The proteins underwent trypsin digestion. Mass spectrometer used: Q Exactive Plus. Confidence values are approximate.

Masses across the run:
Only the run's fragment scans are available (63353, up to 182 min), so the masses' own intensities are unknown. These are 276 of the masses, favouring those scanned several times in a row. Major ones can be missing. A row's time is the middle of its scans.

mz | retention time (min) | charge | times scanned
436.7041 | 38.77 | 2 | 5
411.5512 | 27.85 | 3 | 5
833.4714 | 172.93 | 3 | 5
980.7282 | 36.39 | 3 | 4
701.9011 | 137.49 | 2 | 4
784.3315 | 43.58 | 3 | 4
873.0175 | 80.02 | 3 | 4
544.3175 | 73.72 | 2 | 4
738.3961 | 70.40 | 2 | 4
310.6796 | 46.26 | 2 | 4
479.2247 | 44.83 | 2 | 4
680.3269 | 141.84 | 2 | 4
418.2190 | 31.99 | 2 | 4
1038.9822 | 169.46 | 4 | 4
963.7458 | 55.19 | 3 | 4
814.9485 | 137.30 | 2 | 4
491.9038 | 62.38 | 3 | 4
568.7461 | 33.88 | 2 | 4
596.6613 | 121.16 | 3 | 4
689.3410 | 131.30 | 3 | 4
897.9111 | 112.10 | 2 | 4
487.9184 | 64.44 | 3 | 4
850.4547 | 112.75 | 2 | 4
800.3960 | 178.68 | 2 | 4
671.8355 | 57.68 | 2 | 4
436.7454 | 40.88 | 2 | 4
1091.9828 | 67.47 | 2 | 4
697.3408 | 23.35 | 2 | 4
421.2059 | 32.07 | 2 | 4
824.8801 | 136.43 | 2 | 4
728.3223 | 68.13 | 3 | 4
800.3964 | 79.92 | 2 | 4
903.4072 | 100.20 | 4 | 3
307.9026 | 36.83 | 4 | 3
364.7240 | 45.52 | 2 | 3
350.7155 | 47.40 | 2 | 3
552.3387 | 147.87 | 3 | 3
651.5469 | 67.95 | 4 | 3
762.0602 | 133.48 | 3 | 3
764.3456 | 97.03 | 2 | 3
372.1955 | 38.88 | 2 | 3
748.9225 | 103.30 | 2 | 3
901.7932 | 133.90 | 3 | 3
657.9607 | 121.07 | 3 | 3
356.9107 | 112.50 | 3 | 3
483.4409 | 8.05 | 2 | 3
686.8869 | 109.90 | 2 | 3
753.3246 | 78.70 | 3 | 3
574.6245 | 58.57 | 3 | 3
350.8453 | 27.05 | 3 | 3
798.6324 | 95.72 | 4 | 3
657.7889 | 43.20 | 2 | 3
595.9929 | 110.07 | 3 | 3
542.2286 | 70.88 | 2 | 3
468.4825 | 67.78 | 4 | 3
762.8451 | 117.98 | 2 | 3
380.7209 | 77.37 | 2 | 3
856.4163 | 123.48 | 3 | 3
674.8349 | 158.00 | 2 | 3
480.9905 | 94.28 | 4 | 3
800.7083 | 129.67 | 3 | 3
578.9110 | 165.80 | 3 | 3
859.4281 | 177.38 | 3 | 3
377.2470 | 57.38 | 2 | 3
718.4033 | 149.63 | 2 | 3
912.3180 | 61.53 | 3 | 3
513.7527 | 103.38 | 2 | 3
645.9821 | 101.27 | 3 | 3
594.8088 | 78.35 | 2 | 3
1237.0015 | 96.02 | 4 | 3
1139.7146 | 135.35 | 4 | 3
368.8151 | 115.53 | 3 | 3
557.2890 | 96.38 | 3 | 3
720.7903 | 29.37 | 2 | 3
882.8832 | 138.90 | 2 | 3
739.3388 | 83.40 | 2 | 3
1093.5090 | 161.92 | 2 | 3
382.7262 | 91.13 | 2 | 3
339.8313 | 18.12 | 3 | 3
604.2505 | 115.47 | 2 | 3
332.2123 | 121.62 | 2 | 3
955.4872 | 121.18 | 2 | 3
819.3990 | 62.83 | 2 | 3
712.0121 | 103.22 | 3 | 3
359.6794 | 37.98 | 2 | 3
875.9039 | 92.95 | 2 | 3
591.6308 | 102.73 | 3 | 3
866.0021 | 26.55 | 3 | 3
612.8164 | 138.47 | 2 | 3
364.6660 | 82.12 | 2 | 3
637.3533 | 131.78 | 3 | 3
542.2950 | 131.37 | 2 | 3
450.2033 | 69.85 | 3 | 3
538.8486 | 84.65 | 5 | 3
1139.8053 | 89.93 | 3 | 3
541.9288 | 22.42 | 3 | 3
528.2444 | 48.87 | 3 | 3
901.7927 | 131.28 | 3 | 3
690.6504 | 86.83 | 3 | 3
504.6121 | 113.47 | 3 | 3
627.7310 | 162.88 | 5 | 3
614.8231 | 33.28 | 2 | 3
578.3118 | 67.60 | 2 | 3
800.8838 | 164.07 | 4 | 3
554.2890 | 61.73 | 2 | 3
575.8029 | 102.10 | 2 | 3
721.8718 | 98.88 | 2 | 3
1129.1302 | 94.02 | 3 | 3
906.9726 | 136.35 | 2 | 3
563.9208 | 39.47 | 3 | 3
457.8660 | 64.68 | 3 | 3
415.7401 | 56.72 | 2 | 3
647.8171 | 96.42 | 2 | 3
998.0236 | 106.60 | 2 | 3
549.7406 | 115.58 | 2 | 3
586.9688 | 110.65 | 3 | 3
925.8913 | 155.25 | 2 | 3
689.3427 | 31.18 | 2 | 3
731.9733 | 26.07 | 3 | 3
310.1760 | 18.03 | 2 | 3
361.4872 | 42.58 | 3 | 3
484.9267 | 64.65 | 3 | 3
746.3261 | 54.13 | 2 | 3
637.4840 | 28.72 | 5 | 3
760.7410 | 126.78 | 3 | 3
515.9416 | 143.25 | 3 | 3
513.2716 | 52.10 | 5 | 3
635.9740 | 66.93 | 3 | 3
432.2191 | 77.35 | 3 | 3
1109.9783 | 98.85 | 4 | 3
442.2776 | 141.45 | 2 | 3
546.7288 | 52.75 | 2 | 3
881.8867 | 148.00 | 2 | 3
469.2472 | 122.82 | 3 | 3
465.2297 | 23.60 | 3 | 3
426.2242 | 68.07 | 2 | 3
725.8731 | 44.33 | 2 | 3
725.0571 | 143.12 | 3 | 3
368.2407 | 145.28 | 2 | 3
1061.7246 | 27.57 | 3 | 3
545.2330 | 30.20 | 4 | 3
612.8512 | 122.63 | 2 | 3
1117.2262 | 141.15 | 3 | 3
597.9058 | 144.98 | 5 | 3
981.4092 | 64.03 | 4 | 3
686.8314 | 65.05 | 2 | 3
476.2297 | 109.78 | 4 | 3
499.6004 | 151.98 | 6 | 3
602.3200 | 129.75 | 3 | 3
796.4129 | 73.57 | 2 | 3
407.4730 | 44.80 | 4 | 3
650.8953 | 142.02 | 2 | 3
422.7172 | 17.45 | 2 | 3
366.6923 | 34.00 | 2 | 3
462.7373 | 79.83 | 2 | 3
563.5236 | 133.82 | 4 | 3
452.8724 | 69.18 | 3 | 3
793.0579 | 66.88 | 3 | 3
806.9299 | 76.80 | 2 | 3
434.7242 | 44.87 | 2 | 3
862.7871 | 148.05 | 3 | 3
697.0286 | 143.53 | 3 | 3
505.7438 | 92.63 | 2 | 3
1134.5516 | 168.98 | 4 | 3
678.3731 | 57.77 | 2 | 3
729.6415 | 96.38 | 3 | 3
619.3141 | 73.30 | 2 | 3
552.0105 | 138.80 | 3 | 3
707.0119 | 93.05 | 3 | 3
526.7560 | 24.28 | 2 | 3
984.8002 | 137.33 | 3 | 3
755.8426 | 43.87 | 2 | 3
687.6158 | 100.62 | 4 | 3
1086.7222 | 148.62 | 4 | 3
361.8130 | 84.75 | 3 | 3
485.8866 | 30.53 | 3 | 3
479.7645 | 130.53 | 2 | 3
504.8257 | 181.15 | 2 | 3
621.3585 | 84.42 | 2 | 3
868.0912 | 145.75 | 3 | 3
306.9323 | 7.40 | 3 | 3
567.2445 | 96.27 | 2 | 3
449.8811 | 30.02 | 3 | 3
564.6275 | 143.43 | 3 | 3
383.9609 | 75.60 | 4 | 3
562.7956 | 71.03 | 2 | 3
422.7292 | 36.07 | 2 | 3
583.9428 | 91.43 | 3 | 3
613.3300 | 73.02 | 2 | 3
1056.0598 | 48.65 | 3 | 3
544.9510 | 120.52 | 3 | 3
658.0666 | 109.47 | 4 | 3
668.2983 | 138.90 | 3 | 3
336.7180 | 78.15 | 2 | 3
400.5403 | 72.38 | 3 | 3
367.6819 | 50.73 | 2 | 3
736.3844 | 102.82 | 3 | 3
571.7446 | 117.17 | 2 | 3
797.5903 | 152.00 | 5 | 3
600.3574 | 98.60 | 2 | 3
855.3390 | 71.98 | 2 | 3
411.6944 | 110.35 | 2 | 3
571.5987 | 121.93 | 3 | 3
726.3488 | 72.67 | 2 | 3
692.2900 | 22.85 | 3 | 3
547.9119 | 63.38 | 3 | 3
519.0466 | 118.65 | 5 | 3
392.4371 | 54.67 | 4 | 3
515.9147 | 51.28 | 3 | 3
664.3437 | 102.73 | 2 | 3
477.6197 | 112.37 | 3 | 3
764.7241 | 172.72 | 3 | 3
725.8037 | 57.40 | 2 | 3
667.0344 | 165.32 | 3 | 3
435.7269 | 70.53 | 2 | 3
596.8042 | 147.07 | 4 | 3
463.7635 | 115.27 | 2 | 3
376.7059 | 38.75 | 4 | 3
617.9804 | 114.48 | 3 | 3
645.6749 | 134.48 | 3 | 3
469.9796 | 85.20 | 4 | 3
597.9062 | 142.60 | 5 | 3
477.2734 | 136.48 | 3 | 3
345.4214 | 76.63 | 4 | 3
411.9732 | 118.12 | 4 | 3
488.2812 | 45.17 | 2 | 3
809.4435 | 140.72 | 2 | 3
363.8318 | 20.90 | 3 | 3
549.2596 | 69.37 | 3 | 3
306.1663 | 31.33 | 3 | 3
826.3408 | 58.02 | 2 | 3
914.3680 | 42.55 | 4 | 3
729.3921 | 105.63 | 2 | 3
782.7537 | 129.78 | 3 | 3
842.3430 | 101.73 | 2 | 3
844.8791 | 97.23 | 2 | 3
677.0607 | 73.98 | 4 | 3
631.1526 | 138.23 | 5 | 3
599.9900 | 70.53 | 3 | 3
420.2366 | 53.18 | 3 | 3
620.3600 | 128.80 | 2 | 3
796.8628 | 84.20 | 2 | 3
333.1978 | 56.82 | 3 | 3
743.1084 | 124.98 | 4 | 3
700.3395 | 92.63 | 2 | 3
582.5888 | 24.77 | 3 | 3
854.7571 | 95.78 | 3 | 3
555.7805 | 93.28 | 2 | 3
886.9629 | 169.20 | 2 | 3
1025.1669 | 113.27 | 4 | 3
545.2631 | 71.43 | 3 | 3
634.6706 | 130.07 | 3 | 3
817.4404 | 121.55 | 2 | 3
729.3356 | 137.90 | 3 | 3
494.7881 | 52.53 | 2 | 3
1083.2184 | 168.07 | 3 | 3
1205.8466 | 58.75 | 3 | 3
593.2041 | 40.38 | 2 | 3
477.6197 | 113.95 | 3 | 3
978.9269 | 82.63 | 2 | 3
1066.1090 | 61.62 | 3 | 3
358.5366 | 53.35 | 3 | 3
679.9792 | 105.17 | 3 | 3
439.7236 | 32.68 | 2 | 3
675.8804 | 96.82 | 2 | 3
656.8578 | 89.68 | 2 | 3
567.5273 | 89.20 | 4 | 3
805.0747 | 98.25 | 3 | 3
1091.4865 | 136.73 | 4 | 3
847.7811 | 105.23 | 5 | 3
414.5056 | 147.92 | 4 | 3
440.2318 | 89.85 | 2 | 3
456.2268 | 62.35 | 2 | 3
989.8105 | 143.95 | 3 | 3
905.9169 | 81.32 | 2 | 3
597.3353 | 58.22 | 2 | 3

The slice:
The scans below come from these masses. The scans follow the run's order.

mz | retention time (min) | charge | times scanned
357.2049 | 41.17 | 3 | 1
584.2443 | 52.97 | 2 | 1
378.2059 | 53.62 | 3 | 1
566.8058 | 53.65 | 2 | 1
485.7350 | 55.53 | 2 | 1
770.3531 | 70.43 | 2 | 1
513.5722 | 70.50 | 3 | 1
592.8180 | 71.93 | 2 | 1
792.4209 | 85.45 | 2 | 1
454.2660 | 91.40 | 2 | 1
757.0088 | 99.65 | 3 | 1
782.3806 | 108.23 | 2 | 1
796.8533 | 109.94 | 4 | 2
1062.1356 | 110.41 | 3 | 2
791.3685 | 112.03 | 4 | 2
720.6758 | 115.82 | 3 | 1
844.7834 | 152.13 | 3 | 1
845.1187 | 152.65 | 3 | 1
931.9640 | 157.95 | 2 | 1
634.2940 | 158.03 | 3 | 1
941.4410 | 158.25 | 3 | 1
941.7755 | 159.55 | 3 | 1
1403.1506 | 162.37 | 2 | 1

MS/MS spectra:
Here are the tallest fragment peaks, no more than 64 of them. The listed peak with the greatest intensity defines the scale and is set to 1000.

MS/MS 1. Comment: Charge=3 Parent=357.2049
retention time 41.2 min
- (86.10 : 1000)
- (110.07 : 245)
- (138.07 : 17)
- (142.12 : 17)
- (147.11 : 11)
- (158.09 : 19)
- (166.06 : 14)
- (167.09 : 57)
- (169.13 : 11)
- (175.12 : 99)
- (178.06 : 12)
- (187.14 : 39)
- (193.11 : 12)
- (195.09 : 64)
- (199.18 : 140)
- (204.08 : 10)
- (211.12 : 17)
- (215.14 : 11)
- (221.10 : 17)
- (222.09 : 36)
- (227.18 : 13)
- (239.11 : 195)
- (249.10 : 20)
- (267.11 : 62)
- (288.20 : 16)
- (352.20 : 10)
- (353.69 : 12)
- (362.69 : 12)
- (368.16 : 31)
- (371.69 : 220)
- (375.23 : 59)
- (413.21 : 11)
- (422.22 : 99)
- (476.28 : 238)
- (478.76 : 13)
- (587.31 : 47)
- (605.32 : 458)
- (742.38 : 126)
Peak assignments: 175.12 y1, 288.20 y2, 375.23 y3, 476.28 y4, 605.32 y5, 742.38 y6, 371.69 y6²⁺, 422.22 y7²⁺, 478.76 y8²⁺, 227.18 b2, 158.09 y1-NH3, 587.31 y5-H2O, 362.69 y6-H2O²⁺, 413.21 y7-H2O²⁺, 199.18 a2, 187.14 internal LT-CO, 211.12 internal TH-CO, 215.14 internal LT, 221.10 internal TH-H2O, 239.11 internal TH, 249.10 internal HE-H2O, 267.11 internal HE, 352.20 internal LTH, 368.16 internal THE, 86.10 immonium L/I, 110.07 immonium H
Peptide: LLTHETSIR
Probability: 0.99

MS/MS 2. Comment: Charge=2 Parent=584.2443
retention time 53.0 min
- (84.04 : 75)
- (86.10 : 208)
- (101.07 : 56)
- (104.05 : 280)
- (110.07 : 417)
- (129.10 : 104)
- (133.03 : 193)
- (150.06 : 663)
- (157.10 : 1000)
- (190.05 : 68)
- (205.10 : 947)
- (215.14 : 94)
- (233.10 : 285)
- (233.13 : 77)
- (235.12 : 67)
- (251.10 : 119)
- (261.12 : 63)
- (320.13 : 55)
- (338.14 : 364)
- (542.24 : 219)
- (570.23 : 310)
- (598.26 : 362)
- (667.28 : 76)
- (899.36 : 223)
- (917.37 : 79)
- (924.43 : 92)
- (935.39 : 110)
Peak assignments: 150.06 y1, 251.10 y2, 338.14 y3, 598.26 y5, 935.39 y8, 233.10 b2, 570.23 b5, 667.28 b6, 917.37 b8, 320.13 y3-H2O, 899.36 b8-H2O, 205.10 a2, 542.24 a5, 233.13 internal PY-CO, 235.12 internal HP, 261.12 internal PY, 84.04 immonium E-H2O, 104.05 immonium M, 110.07 immonium H
Peptide: TMEAHPYSTM
Probability: 0.99

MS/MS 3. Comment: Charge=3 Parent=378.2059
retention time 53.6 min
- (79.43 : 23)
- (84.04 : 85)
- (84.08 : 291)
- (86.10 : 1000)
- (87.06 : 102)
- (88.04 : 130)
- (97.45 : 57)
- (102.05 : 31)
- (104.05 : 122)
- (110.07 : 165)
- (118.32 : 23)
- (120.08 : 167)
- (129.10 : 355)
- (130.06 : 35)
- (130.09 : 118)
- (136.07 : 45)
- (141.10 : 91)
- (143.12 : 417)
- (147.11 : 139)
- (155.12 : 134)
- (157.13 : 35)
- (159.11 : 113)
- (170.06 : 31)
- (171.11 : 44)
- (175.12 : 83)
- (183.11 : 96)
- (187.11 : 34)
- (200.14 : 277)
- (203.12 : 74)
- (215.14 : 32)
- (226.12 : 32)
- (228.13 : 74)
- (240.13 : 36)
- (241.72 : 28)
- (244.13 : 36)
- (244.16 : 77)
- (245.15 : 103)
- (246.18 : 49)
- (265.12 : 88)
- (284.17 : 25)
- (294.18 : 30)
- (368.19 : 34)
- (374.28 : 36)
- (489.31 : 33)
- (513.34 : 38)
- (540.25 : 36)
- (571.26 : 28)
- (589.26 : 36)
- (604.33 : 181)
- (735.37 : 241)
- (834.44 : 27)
Peak assignments: 147.11 y1, 246.18 y2, 374.28 y3, 489.31 y4, 245.15 y4²⁺, 604.33 y5, 735.37 y6, 368.19 y6²⁺, 834.44 y7, 228.13 b2, 129.10 y1-H2O, 130.09 y1-NH3, 87.06 a1, 200.14 a2, 143.12 internal AV-CO, 171.11 internal AV, 244.13 internal DK, 84.08 immonium K-NH3, 86.10 immonium L/I, 88.04 immonium D, 104.05 immonium M
Peptide: NLAVMDDKVK
Probability: 0.99

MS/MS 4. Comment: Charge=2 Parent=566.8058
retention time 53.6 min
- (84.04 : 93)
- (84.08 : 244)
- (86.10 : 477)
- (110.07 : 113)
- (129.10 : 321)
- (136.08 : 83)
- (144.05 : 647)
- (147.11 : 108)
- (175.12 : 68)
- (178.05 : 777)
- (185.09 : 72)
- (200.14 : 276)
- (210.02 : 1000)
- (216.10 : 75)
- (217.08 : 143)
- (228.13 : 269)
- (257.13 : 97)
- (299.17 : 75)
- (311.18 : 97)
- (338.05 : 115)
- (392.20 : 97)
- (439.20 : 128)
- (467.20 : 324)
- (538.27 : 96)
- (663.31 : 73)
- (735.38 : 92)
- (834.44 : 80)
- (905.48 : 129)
Same neutral mass as scan 3, in a different charge state and at about the same time. Recurring here: that scan's b2, y1, y6 and y7.
Peak assignments: 147.11 y1, 735.38 y6, 834.44 y7, 905.48 y8, 228.13 b2, 299.17 b3, 129.10 y1-H2O, 200.14 a2, 84.08 immonium K-NH3, 86.10 immonium L/I
Peptide: NLAVMDDKVK
Probability: 0.90

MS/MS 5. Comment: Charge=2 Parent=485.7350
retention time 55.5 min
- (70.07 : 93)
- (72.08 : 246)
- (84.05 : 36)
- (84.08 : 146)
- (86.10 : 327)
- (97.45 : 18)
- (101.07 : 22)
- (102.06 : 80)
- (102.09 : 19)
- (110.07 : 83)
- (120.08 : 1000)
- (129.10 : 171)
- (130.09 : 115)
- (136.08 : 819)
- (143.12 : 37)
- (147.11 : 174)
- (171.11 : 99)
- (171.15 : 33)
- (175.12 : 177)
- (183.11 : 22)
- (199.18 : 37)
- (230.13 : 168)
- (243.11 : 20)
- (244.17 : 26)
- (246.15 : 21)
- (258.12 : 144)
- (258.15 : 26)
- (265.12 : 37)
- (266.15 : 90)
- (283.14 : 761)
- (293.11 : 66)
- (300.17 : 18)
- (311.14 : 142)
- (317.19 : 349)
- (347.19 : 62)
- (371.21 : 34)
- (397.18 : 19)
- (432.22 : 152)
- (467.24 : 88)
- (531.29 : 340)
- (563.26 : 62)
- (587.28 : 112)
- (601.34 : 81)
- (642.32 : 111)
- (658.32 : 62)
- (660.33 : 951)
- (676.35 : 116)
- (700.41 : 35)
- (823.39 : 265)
Peak assignments: 175.12 y1, 246.15 y2, 317.19 y3, 432.22 y4, 531.29 y5, 266.15 y5²⁺, 660.33 y6, 823.39 y7, 311.14 b2, 300.17 y3-NH3, 642.32 y6-H2O, 283.14 a2, 265.12 internal YE-CO, 293.11 internal YE, 72.08 immonium V, 84.05 immonium E-H2O, 102.06 immonium E, 120.08 immonium F, 136.08 immonium Y
Peptide: FYEVDAAR
Probability: 0.99

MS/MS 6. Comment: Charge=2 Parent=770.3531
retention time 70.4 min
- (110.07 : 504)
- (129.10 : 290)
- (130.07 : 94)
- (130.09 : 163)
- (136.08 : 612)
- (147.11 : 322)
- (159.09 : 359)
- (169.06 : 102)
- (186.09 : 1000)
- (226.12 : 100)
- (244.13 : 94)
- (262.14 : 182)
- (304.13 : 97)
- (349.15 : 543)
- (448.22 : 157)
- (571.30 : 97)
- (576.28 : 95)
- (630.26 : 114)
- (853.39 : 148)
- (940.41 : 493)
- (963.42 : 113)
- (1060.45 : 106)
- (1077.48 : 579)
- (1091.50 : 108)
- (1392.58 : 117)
Peak assignments: 147.11 y1, 262.14 y2, 448.22 y3, 576.28 y4, 853.39 y6, 940.41 y7, 1077.48 y8, 186.09 b2, 349.15 b3, 963.42 b8, 1091.50 b9, 1392.58 b11, 129.10 y1-H2O, 130.09 y1-NH3, 244.13 y2-H2O, 1060.45 y8-NH3, 169.06 b2-NH3, 110.07 immonium H, 136.08 immonium Y, 159.09 immonium W
Peptide: ANYLHSNYQWDK isolated at M+1
Probability: 0.99

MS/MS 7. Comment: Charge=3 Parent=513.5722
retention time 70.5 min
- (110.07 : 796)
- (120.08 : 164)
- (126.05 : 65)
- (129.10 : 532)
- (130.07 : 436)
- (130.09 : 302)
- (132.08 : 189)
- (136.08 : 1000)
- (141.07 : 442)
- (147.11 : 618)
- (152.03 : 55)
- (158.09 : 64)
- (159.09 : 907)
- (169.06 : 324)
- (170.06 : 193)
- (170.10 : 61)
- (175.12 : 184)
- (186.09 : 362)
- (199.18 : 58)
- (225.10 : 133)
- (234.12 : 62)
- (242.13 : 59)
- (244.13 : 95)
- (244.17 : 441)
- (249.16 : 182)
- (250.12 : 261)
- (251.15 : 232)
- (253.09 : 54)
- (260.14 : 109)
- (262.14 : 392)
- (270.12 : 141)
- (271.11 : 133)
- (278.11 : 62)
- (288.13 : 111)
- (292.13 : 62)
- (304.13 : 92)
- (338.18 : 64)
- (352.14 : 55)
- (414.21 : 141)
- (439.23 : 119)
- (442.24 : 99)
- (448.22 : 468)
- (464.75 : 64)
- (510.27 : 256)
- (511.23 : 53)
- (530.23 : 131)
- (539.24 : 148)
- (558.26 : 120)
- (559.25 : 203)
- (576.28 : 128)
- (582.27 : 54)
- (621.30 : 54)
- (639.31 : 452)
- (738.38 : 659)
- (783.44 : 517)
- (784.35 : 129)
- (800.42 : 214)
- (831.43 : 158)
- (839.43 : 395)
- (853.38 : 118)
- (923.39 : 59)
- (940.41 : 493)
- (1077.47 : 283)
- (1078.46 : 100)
Peak assignments: 147.11 y1, 262.14 y2, 448.22 y3, 576.28 y4, 853.38 y6, 940.41 y7, 1077.47 y8, 539.24 y8²⁺, 186.09 b2, 129.10 y1-H2O, 130.09 y1-NH3, 244.13 y2-H2O, 558.26 y4-H2O, 559.25 y4-NH3, 923.39 y7-NH3, 530.23 y8-H2O²⁺, 169.06 b2-NH3, 582.27 b5-NH3, 158.09 a2, 225.10 internal HS, 250.12 internal NY-CO, 251.15 internal LH, 278.11 internal NY, 292.13 internal YQ, 414.21 internal YLH, 110.07 immonium H, 136.08 immonium Y, 159.09 immonium W
Peptide: ANYLHSNYQWDK
Probability: 0.99
Probably mixed in: WTVEATYR, 2+, precursor 513.26. Ions: 175.12 y1, 288.13 b2, 338.18 y2, 439.23 y3, 510.27 y4, 639.31 y5, 738.38 y6, 839.43 y7

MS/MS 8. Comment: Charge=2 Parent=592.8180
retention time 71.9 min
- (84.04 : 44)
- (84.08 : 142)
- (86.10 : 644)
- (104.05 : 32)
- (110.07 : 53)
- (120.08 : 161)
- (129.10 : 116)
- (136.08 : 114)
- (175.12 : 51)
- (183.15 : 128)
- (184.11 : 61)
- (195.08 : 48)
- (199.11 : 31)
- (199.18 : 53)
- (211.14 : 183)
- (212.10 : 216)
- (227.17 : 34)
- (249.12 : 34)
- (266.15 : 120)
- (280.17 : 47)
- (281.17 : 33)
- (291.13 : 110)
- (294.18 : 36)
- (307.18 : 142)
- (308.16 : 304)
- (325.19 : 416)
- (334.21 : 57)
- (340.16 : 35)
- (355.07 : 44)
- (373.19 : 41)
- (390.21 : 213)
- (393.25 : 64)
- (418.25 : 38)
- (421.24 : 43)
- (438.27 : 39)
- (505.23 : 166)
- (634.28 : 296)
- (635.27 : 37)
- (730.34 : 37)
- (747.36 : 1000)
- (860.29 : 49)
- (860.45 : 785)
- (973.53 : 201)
Peak assignments: 175.12 y1, 390.21 y3, 505.23 y4, 634.28 y5, 747.36 y6, 860.45 y7, 973.53 y8, 212.10 b2, 325.19 b3, 438.27 b4, 373.19 y3-NH3, 730.34 y6-NH3, 195.08 b2-NH3, 307.18 b3-H2O, 308.16 b3-NH3, 421.24 b4-NH3, 184.11 a2, 183.15 internal PL-CO, 199.18 internal LI-CO, 211.14 internal PL, 227.17 internal LI, 84.04 immonium E-H2O, 86.10 immonium L/I
Peptide: NPLILEDNTR
Probability: 0.99

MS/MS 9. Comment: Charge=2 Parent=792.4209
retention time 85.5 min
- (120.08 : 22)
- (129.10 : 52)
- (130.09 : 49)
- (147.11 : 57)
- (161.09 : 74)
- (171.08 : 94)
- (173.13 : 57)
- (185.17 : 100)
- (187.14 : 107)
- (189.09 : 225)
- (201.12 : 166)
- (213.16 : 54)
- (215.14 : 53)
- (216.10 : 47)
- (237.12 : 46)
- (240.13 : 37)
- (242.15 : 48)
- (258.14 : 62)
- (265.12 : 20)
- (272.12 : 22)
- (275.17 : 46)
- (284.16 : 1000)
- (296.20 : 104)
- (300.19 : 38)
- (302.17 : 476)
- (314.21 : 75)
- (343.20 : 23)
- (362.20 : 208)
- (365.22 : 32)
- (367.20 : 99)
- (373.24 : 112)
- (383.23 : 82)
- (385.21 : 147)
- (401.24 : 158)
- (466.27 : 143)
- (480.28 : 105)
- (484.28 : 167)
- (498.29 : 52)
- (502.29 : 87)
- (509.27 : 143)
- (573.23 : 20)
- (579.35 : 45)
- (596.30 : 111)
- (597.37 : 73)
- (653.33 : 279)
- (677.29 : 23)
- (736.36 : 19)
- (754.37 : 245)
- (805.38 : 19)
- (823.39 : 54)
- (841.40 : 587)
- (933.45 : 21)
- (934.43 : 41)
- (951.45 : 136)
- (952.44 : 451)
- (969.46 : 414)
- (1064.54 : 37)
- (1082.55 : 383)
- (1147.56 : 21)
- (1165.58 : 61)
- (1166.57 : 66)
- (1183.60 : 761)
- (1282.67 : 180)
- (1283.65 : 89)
Peak assignments: 147.11 y1, 275.17 y2, 362.20 y3, 509.27 y4, 596.30 y5, 653.33 y6, 754.37 y7, 841.40 y8, 969.46 y9, 1082.55 y10, 1183.60 y11, 1282.67 y12, 189.09 b2, 302.17 b3, 401.24 b4, 502.29 b5, 129.10 y1-H2O, 130.09 y1-NH3, 258.14 y2-NH3, 736.36 y7-H2O, 823.39 y8-H2O, 951.45 y9-H2O, 952.44 y9-NH3, 1064.54 y10-H2O, 1165.58 y11-H2O, 1166.57 y11-NH3, 171.08 b2-H2O, 284.16 b3-H2O, 383.23 b4-H2O, 484.28 b5-H2O, 597.37 b6-H2O, 161.09 a2, 373.24 a4, 173.13 internal SL-CO, 185.17 internal LV-CO, 187.14 internal TI-CO, 201.12 internal SL, 213.16 internal LV, 215.14 internal TI, 216.10 internal QS, 242.15 internal IQ, 296.20 internal LVT-H2O, 300.19 internal SLV, 314.21 internal LVT, 343.20 internal TIQ, 120.08 immonium F
Peptide: TSLVTIQSTGSFSQK
Probability: 0.99

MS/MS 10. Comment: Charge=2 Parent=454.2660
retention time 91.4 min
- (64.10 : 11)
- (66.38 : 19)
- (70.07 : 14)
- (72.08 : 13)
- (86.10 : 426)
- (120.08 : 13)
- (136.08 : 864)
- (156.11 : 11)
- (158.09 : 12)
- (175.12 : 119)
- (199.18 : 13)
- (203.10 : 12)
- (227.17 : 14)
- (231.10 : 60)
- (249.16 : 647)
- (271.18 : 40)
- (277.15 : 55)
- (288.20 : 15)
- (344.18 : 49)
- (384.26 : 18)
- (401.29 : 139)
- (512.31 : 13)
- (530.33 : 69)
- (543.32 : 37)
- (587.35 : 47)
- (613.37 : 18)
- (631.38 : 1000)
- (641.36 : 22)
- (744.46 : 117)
Peak assignments: 175.12 y1, 288.20 y2, 401.29 y3, 530.33 y4, 631.38 y5, 744.46 y6, 277.15 b2, 158.09 y1-NH3, 271.18 y2-NH3, 384.26 y3-NH3, 613.37 y5-H2O, 249.16 a2, 199.18 internal LL-CO, 203.10 internal TE-CO, 227.17 internal LL, 231.10 internal TE, 344.18 internal ITE, 86.10 immonium L/I, 136.08 immonium Y
Peptide: YITELLR
Probability: 0.99

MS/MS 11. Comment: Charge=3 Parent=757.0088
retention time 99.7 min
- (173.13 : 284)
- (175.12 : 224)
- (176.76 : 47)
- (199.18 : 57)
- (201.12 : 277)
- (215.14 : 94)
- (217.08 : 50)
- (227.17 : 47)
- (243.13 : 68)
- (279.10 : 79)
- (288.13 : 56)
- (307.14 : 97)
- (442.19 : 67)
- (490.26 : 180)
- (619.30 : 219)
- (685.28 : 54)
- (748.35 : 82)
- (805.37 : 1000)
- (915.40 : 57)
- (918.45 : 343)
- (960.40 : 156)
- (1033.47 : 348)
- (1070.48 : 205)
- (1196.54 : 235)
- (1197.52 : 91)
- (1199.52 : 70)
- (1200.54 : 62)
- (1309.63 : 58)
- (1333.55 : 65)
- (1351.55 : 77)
Peak assignments: 175.12 y1, 490.26 y4, 619.30 y5, 748.35 y6, 805.37 y7, 918.45 y8, 1033.47 y9, 1196.54 y10, 1309.63 y11, 1070.48 y18²⁺, 217.08 b2, 960.40 b8, 442.19 b4-H2O, 685.28 b6-H2O, 1333.55 b11-H2O, 173.13 internal SL-CO, 201.12 internal SL, 215.14 internal EL-CO, 243.13 internal EL, 279.10 internal YD
Peptide: ESKDENQELYDIGEESLDR
Probability: 0.99

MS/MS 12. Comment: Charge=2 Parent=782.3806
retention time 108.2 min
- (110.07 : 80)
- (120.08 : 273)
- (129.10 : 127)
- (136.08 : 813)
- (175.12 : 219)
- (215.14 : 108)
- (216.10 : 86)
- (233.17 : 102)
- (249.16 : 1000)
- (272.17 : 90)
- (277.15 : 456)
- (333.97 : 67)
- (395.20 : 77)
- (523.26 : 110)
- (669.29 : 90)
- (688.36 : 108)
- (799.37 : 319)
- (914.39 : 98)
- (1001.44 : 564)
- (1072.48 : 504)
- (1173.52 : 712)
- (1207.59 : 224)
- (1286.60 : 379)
Peak assignments: 175.12 y1, 395.20 y3, 523.26 y4, 799.37 y6, 914.39 y7, 1001.44 y8, 1072.48 y9, 1173.52 y10, 1286.60 y11, 277.15 b2, 249.16 a2, 215.14 internal IT, 120.08 immonium F, 136.08 immonium Y
Peptide: YIITASDFEQGYR isolated at M+1
Probability: 0.99

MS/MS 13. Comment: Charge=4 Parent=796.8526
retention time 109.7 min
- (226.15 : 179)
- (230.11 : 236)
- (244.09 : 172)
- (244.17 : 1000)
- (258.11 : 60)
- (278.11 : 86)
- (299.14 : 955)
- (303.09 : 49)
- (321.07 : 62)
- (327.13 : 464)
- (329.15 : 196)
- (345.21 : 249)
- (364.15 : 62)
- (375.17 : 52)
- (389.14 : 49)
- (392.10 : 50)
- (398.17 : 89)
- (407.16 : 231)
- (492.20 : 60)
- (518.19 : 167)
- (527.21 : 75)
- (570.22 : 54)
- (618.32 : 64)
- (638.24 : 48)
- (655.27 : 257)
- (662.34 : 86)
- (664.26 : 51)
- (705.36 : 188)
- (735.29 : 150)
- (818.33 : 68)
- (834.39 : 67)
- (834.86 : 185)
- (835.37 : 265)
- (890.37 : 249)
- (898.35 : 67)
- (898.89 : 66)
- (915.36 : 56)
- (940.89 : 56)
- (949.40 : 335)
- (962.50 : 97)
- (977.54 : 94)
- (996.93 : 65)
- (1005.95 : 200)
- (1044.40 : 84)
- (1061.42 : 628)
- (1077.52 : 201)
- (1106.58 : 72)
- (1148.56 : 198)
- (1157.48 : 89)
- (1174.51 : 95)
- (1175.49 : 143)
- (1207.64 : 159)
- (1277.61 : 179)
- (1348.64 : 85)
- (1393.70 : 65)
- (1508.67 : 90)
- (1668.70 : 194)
Peak assignments: 244.17 y2, 345.21 y3, 618.32 y5, 705.36 y6, 962.50 y8, 1077.52 y9, 1148.56 y10, 1277.61 y11, 1348.64 y12, 1508.67 y13, 1668.70 y14, 834.86 y14²⁺, 898.89 y15²⁺, 949.40 y16²⁺, 1005.95 y17²⁺, 327.13 b2, 398.17 b3, 527.21 b4, 655.27 b5, 818.33 b6, 1061.42 b8, 1174.51 b9, 226.15 y2-H2O, 890.37 y15-NH3²⁺, 940.89 y16-NH3²⁺, 996.93 y17-H2O²⁺, 638.24 b5-NH3, 915.36 b7-NH3, 1044.40 b8-NH3, 1157.48 b9-NH3, 299.14 a2, 230.11 internal TQ, 244.09 internal NE, 258.11 internal EQ, 278.11 internal YN, 321.07 internal C(+57.02)C(+57.02), 329.15 internal AEQ, 364.15 internal YAE, 375.17 internal C(+57.02)LT, 389.14 internal YNE-H2O, 392.10 internal C(+57.02)C(+57.02)A, 407.16 internal YNE
Peptide: YYAEQYNEILTQC(+57.02)C(+57.02)AEADKESC(+57.02)LTPK
Probability: 0.99

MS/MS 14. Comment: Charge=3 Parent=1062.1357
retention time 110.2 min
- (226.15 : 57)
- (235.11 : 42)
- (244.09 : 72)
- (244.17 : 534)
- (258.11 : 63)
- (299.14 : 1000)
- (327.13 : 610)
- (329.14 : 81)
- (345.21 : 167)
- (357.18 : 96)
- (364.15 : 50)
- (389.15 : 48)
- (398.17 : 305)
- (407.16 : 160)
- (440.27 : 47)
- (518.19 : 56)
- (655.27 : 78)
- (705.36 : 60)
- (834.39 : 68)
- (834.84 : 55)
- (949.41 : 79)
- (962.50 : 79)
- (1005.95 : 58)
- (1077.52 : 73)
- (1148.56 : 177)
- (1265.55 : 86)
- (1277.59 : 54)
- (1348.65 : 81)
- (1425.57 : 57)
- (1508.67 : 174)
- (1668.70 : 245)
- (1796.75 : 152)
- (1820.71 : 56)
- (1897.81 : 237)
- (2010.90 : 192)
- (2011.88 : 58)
The same neutral mass as scan 13, at another charge and at about the same time. The peaks in common include scan 13's y10, y11, y12, y13, y14, y14²⁺, y16²⁺ and y17²⁺.
Peak assignments: 244.17 y2, 345.21 y3, 705.36 y6, 834.39 y7, 962.50 y8, 1077.52 y9, 1148.56 y10, 1277.59 y11, 1348.65 y12, 1508.67 y13, 1668.70 y14, 834.84 y14²⁺, 1796.75 y15, 1897.81 y16, 949.41 y16²⁺, 2010.90 y17, 1005.95 y17²⁺, 1265.55 y21²⁺, 327.13 b2, 398.17 b3, 655.27 b5, 226.15 y2-H2O, 299.14 a2, 235.11 internal YA, 244.09 internal NE, 329.14 internal AEQ, 357.18 internal NEI, 364.15 internal YAE, 389.15 internal YNE-H2O, 407.16 internal YNE
Peptide: YYAEQYNEILTQC(+57.02)C(+57.02)AEADKESC(+57.02)LTPK
Probability: 0.99

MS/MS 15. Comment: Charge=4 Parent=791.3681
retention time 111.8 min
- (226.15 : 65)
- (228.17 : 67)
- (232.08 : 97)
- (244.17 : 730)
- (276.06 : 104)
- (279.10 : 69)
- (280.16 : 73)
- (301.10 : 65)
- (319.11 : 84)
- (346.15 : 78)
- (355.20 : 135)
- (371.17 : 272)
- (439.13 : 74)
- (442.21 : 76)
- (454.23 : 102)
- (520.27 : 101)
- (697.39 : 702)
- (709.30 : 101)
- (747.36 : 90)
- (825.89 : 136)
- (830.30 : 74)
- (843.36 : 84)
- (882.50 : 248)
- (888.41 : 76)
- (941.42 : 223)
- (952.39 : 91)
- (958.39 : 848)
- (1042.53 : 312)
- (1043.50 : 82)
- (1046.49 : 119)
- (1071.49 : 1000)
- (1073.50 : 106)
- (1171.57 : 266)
Peak assignments: 244.17 y2, 697.39 y6, 882.50 y8, 1042.53 y9, 1171.57 y10, 825.89 y15²⁺, 941.42 y17²⁺, 1046.49 y19²⁺, 520.27 b4, 843.36 b6, 958.39 b7, 1071.49 b8, 226.15 y2-H2O, 355.20 y3-H2O, 232.08 internal C(+57.02)A, 276.06 internal C(+57.02)D, 279.10 internal YD, 301.10 internal C(+57.02)AS-H2O, 319.11 internal C(+57.02)AS, 346.15 internal C(+57.02)GK, 371.17 internal PLC(+57.02), 439.13 internal DYC(+57.02), 442.21 internal PLC(+57.02)A, 454.23 internal PQVE
Peptide: KLYDYC(+57.02)DIPLC(+57.02)ASASSFEC(+57.02)GKPQVEPK
Probability: 0.90

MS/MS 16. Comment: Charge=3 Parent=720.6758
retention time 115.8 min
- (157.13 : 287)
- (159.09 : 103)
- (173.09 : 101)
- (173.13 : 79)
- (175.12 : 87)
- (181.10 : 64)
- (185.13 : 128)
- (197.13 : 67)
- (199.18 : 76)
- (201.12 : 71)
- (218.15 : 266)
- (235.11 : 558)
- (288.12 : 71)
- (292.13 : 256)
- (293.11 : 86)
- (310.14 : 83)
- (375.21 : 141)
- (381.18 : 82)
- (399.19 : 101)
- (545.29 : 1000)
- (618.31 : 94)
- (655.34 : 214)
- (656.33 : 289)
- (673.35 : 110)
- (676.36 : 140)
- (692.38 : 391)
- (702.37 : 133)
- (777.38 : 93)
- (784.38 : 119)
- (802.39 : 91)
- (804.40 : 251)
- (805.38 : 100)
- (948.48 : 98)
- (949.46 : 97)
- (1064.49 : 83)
Peak assignments: 218.15 y2, 545.29 y5, 673.35 y6, 802.39 y7, 949.46 y8, 1064.49 y9, 185.13 b2, 777.38 b7, 201.12 y2-NH3, 655.34 y6-H2O, 784.38 y7-H2O, 157.13 a2, 173.09 internal TA, 288.12 internal TAD, 292.13 internal YQ, 399.19 internal PTEA
Peptide: ALYQTEAFTADFQ(+0.98)QPTEAK
Probability: 0.90

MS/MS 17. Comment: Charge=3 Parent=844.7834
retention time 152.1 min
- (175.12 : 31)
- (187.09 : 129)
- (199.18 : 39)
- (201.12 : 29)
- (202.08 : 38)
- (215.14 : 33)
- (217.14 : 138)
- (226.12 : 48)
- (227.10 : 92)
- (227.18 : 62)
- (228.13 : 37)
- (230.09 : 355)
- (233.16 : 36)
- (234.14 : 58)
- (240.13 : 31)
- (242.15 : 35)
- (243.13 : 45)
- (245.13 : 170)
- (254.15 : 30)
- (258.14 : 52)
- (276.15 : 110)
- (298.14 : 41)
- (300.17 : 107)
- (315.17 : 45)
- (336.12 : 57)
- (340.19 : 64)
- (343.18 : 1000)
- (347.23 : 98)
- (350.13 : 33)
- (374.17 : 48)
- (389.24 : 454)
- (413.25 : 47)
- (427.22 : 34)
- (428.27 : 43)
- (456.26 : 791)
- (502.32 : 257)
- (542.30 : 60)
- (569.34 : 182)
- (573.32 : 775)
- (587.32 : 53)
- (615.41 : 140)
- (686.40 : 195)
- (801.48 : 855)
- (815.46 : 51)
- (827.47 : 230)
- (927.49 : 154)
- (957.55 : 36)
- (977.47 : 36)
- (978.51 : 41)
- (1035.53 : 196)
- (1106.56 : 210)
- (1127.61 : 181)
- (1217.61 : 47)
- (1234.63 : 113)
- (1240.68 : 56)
Peak assignments: 234.14 y2, 347.23 y3, 573.32 y5, 815.46 y7, 978.51 y8, 1035.53 y9, 1106.56 y10, 1234.63 y11, 245.13 b2, 587.32 b6, 686.40 b7, 1217.61 y11-NH3, 217.14 a2, 228.13 internal VAG, 240.13 internal GIS-H2O, 242.15 internal AAV, 258.14 internal GIS, 315.17 internal ISN, 340.19 internal EIP, 350.13 internal GYE
Peptide: LMVTAAVAGGISNIQAGYEIPELSK
Probability: 0.90

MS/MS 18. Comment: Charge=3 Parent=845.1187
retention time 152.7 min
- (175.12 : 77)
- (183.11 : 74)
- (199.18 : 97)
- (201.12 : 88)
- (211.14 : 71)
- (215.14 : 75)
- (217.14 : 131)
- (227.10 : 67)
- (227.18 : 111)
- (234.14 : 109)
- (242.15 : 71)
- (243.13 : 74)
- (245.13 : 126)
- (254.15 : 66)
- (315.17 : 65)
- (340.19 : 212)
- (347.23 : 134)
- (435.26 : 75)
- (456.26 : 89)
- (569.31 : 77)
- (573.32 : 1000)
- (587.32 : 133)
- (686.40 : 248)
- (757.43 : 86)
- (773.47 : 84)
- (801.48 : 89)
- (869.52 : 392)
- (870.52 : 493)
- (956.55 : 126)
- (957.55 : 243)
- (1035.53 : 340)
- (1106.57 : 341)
Peak assignments: 234.14 y2, 347.23 y3, 573.32 y5, 1035.53 y9, 1106.57 y10, 245.13 b2, 587.32 b6, 757.43 b8, 569.31 b6-H2O, 217.14 a2, 183.11 internal VT-H2O, 201.12 internal VT, 211.14 internal IP, 215.14 internal EI-CO, 227.10 internal PE, 242.15 internal IQ, 243.13 internal EI, 315.17 internal ISN, 340.19 internal EIP
Peptide: LMVTAAVAGGISNIQAGYEIPELSK isolated at M+1
Probability: 0.90

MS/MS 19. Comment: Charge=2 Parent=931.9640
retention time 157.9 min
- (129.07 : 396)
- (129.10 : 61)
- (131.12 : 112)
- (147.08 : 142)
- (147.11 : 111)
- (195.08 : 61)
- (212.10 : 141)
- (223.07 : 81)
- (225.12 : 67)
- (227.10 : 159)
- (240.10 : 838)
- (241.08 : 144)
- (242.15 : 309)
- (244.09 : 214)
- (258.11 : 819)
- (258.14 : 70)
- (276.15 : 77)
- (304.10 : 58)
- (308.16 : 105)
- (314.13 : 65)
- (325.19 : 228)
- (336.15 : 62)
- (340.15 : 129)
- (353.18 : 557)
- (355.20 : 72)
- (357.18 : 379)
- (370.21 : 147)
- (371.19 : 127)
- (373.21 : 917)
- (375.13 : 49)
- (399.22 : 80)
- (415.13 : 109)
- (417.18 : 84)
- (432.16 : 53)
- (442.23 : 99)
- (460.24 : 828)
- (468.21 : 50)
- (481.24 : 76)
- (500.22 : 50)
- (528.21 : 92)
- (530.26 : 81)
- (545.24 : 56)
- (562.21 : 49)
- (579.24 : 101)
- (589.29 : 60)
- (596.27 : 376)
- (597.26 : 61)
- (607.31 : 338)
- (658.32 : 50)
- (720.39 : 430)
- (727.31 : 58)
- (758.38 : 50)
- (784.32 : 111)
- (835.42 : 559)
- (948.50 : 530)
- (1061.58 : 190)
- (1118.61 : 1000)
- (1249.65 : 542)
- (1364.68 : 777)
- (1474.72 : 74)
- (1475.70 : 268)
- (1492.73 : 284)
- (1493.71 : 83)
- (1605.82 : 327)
Peak assignments: 147.11 y1, 276.15 y2, 373.21 y3, 460.24 y4, 607.31 y5, 720.39 y6, 835.42 y7, 948.50 y8, 1061.58 y9, 1118.61 y10, 1249.65 y11, 1364.68 y12, 1492.73 y13, 1605.82 y14, 258.11 b2, 371.19 b3, 129.10 y1-H2O, 258.14 y2-H2O, 355.20 y3-H2O, 442.23 y4-H2O, 589.29 y5-H2O, 1474.72 y13-H2O, 1475.70 y13-NH3, 240.10 b2-H2O, 241.08 b2-NH3, 353.18 b3-H2O, 481.24 b4-H2O, 596.27 b5-H2O, 727.31 b6-H2O, 784.32 b7-H2O, 227.10 internal PE, 242.15 internal QL, 244.09 internal QD, 304.10 internal DMG, 314.13 internal SPE, 357.18 internal LQD, 370.21 internal QLQ, 375.13 internal QDM, 399.22 internal GLID, 417.18 internal DMGL, 432.16 internal QDMG
Peptide: EQLQDMGLIDLFSPEK
Probability: 0.99

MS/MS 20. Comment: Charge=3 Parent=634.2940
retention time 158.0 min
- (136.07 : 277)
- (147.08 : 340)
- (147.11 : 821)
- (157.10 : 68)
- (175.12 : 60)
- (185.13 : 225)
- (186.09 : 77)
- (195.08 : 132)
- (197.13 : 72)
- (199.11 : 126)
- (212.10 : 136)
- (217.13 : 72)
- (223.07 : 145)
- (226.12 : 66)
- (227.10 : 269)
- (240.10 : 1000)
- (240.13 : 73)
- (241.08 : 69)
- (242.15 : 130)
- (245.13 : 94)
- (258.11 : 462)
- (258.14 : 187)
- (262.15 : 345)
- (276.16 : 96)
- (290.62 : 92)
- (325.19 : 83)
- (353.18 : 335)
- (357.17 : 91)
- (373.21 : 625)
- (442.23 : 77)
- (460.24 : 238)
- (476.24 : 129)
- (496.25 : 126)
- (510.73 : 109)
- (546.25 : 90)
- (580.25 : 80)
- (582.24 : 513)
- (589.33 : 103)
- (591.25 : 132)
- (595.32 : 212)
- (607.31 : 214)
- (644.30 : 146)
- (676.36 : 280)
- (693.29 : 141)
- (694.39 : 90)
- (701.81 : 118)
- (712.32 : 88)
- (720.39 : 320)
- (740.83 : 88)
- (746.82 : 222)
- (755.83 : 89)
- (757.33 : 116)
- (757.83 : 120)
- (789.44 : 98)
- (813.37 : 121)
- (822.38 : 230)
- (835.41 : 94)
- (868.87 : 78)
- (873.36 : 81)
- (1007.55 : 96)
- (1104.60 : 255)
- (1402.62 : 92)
Compared with scan 19, the neutral mass is about 37.95 Da heavier. The peaks in common include scan 19's b2, y1, y2, y3, y4, y5 and y6. Moved by the same mass: that scan's y7 to 873.36, y12 to 1402.62.
Peak assignments: 147.11 y1, 276.16 y2, 373.21 y3, 460.24 y4, 607.31 y5, 720.39 y6, 873.36 y7, 644.30 y11²⁺, 1402.62 y12, 701.81 y12²⁺, 822.38 y14²⁺, 258.11 b2, 258.14 y2-H2O, 442.23 y4-H2O, 757.33 y13-NH3²⁺, 240.10 b2-H2O, 241.08 b2-NH3, 353.18 b3-H2O, 199.11 internal PE-CO, 227.10 internal PE, 242.15 internal QL, 357.17 internal LQD, 757.83 y13-NH3²⁺+i
Peptide: EQLQDMGLIDLFSPEK with a calcium ion in place of two protons (+37.947 Da); the site is not settled
Probability: 0.90

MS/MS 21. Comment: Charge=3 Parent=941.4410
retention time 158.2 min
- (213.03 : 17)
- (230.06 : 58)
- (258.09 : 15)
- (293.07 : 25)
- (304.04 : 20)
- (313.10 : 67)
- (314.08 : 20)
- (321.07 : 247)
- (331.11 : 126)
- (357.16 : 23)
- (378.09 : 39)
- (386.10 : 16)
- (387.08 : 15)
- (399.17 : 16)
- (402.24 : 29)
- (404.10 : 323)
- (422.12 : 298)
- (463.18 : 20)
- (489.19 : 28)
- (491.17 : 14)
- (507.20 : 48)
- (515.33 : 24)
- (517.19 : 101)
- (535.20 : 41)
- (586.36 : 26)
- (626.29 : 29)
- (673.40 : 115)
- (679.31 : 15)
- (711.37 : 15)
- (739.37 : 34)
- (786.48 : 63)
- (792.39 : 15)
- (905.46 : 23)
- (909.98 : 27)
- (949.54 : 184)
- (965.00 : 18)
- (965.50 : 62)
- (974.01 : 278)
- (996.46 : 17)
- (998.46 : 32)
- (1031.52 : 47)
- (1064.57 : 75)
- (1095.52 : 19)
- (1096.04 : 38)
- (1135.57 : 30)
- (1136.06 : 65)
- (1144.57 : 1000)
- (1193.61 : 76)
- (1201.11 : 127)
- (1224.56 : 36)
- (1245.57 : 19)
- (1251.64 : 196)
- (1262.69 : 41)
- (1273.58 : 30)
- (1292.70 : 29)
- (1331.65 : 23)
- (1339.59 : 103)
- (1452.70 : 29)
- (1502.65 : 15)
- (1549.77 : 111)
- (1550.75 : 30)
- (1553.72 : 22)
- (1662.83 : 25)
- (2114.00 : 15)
Peak assignments: 402.24 y3, 515.33 y4, 586.36 y5, 673.40 y6, 786.48 y7, 949.54 y8, 1064.57 y9, 1193.61 y10, 1452.70 y12, 1549.77 y13, 909.98 y15²⁺, 974.01 y16²⁺, 1031.52 y17²⁺, 1096.04 y18²⁺, 1144.57 y19²⁺, 1201.11 y20²⁺, 1251.64 y21²⁺, 1331.65 y22²⁺, 321.07 b2, 422.12 b3, 535.20 b4, 965.00 y16-H2O²⁺, 965.50 y16-NH3²⁺, 1135.57 y19-H2O²⁺, 1136.06 y19-NH3²⁺, 404.10 b3-H2O, 517.19 b4-H2O, 293.07 a2, 507.20 a4, 258.09 internal PC(+57.02), 357.16 internal PC(+57.02)V, 626.29 internal PEDQR, 739.37 internal PEDQRL
Peptide: C(+57.02)C(+57.02)TLPEDQRLPC(+57.02)VEDYLSAILNR
Probability: 0.90

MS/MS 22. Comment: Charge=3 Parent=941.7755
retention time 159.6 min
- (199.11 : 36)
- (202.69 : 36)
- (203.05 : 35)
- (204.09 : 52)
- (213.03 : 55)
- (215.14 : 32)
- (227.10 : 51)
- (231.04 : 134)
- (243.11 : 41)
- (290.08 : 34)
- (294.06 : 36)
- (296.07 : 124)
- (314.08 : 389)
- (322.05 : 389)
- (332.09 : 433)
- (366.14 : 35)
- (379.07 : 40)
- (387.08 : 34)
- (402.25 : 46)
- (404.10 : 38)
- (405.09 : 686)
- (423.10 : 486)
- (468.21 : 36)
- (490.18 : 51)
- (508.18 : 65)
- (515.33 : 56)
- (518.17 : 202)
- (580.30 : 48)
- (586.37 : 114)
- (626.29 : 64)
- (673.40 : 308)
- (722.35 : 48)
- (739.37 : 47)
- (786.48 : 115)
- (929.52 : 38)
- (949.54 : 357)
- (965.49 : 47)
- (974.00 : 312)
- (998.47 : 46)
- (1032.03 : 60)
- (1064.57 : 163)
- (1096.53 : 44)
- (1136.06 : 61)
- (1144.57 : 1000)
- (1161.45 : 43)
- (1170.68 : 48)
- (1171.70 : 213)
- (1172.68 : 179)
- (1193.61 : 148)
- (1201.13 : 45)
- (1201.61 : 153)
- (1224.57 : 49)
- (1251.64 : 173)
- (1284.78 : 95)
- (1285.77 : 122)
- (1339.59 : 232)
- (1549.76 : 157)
Peak assignments: nothing assigned
Peptide: no reliable match

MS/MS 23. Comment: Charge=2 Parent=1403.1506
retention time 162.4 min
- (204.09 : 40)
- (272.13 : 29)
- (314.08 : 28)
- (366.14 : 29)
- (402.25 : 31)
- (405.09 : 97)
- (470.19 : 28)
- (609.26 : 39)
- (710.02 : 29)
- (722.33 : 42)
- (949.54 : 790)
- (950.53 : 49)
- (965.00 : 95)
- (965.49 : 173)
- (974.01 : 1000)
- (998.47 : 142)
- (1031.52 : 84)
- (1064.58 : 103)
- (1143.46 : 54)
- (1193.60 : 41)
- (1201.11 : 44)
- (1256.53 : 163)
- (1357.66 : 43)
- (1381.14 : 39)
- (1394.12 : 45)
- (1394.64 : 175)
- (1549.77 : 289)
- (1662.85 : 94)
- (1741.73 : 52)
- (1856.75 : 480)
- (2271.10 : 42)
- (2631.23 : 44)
Peak assignments: nothing assigned
Peptide: no peptide assigned

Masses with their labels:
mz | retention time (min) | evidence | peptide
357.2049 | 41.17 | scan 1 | LLTHETSIR
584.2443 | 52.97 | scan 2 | TMEAHPYSTM
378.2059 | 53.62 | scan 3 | NLAVMDDKVK
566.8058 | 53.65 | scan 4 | NLAVMDDKVK
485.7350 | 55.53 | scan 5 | FYEVDAAR
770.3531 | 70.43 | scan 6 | ANYLHSNYQWDK isolated at M+1
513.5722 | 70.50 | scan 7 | ANYLHSNYQWDK
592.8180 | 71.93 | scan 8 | NPLILEDNTR
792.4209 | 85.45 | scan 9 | TSLVTIQSTGSFSQK
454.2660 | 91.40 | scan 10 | YITELLR
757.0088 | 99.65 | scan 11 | ESKDENQELYDIGEESLDR
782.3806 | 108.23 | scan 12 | YIITASDFEQGYR isolated at M+1
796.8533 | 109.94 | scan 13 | YYAEQYNEILTQC(+57.02)C(+57.02)AEADKESC(+57.02)LTPK
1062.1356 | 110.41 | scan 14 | YYAEQYNEILTQC(+57.02)C(+57.02)AEADKESC(+57.02)LTPK
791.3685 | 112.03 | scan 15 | KLYDYC(+57.02)DIPLC(+57.02)ASASSFEC(+57.02)GKPQVEPK
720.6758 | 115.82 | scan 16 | ALYQTEAFTADFQ(+0.98)QPTEAK
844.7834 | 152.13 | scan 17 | LMVTAAVAGGISNIQAGYEIPELSK
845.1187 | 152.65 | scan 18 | LMVTAAVAGGISNIQAGYEIPELSK isolated at M+1
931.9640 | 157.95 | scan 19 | EQLQDMGLIDLFSPEK
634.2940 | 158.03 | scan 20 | EQLQDMGLIDLFSPEK with a calcium ion in place of two protons (+37.947 Da); the site is not settled
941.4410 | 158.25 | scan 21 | C(+57.02)C(+57.02)TLPEDQRLPC(+57.02)VEDYLSAILNR
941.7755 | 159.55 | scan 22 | unlabelled
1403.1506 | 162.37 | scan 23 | unlabelled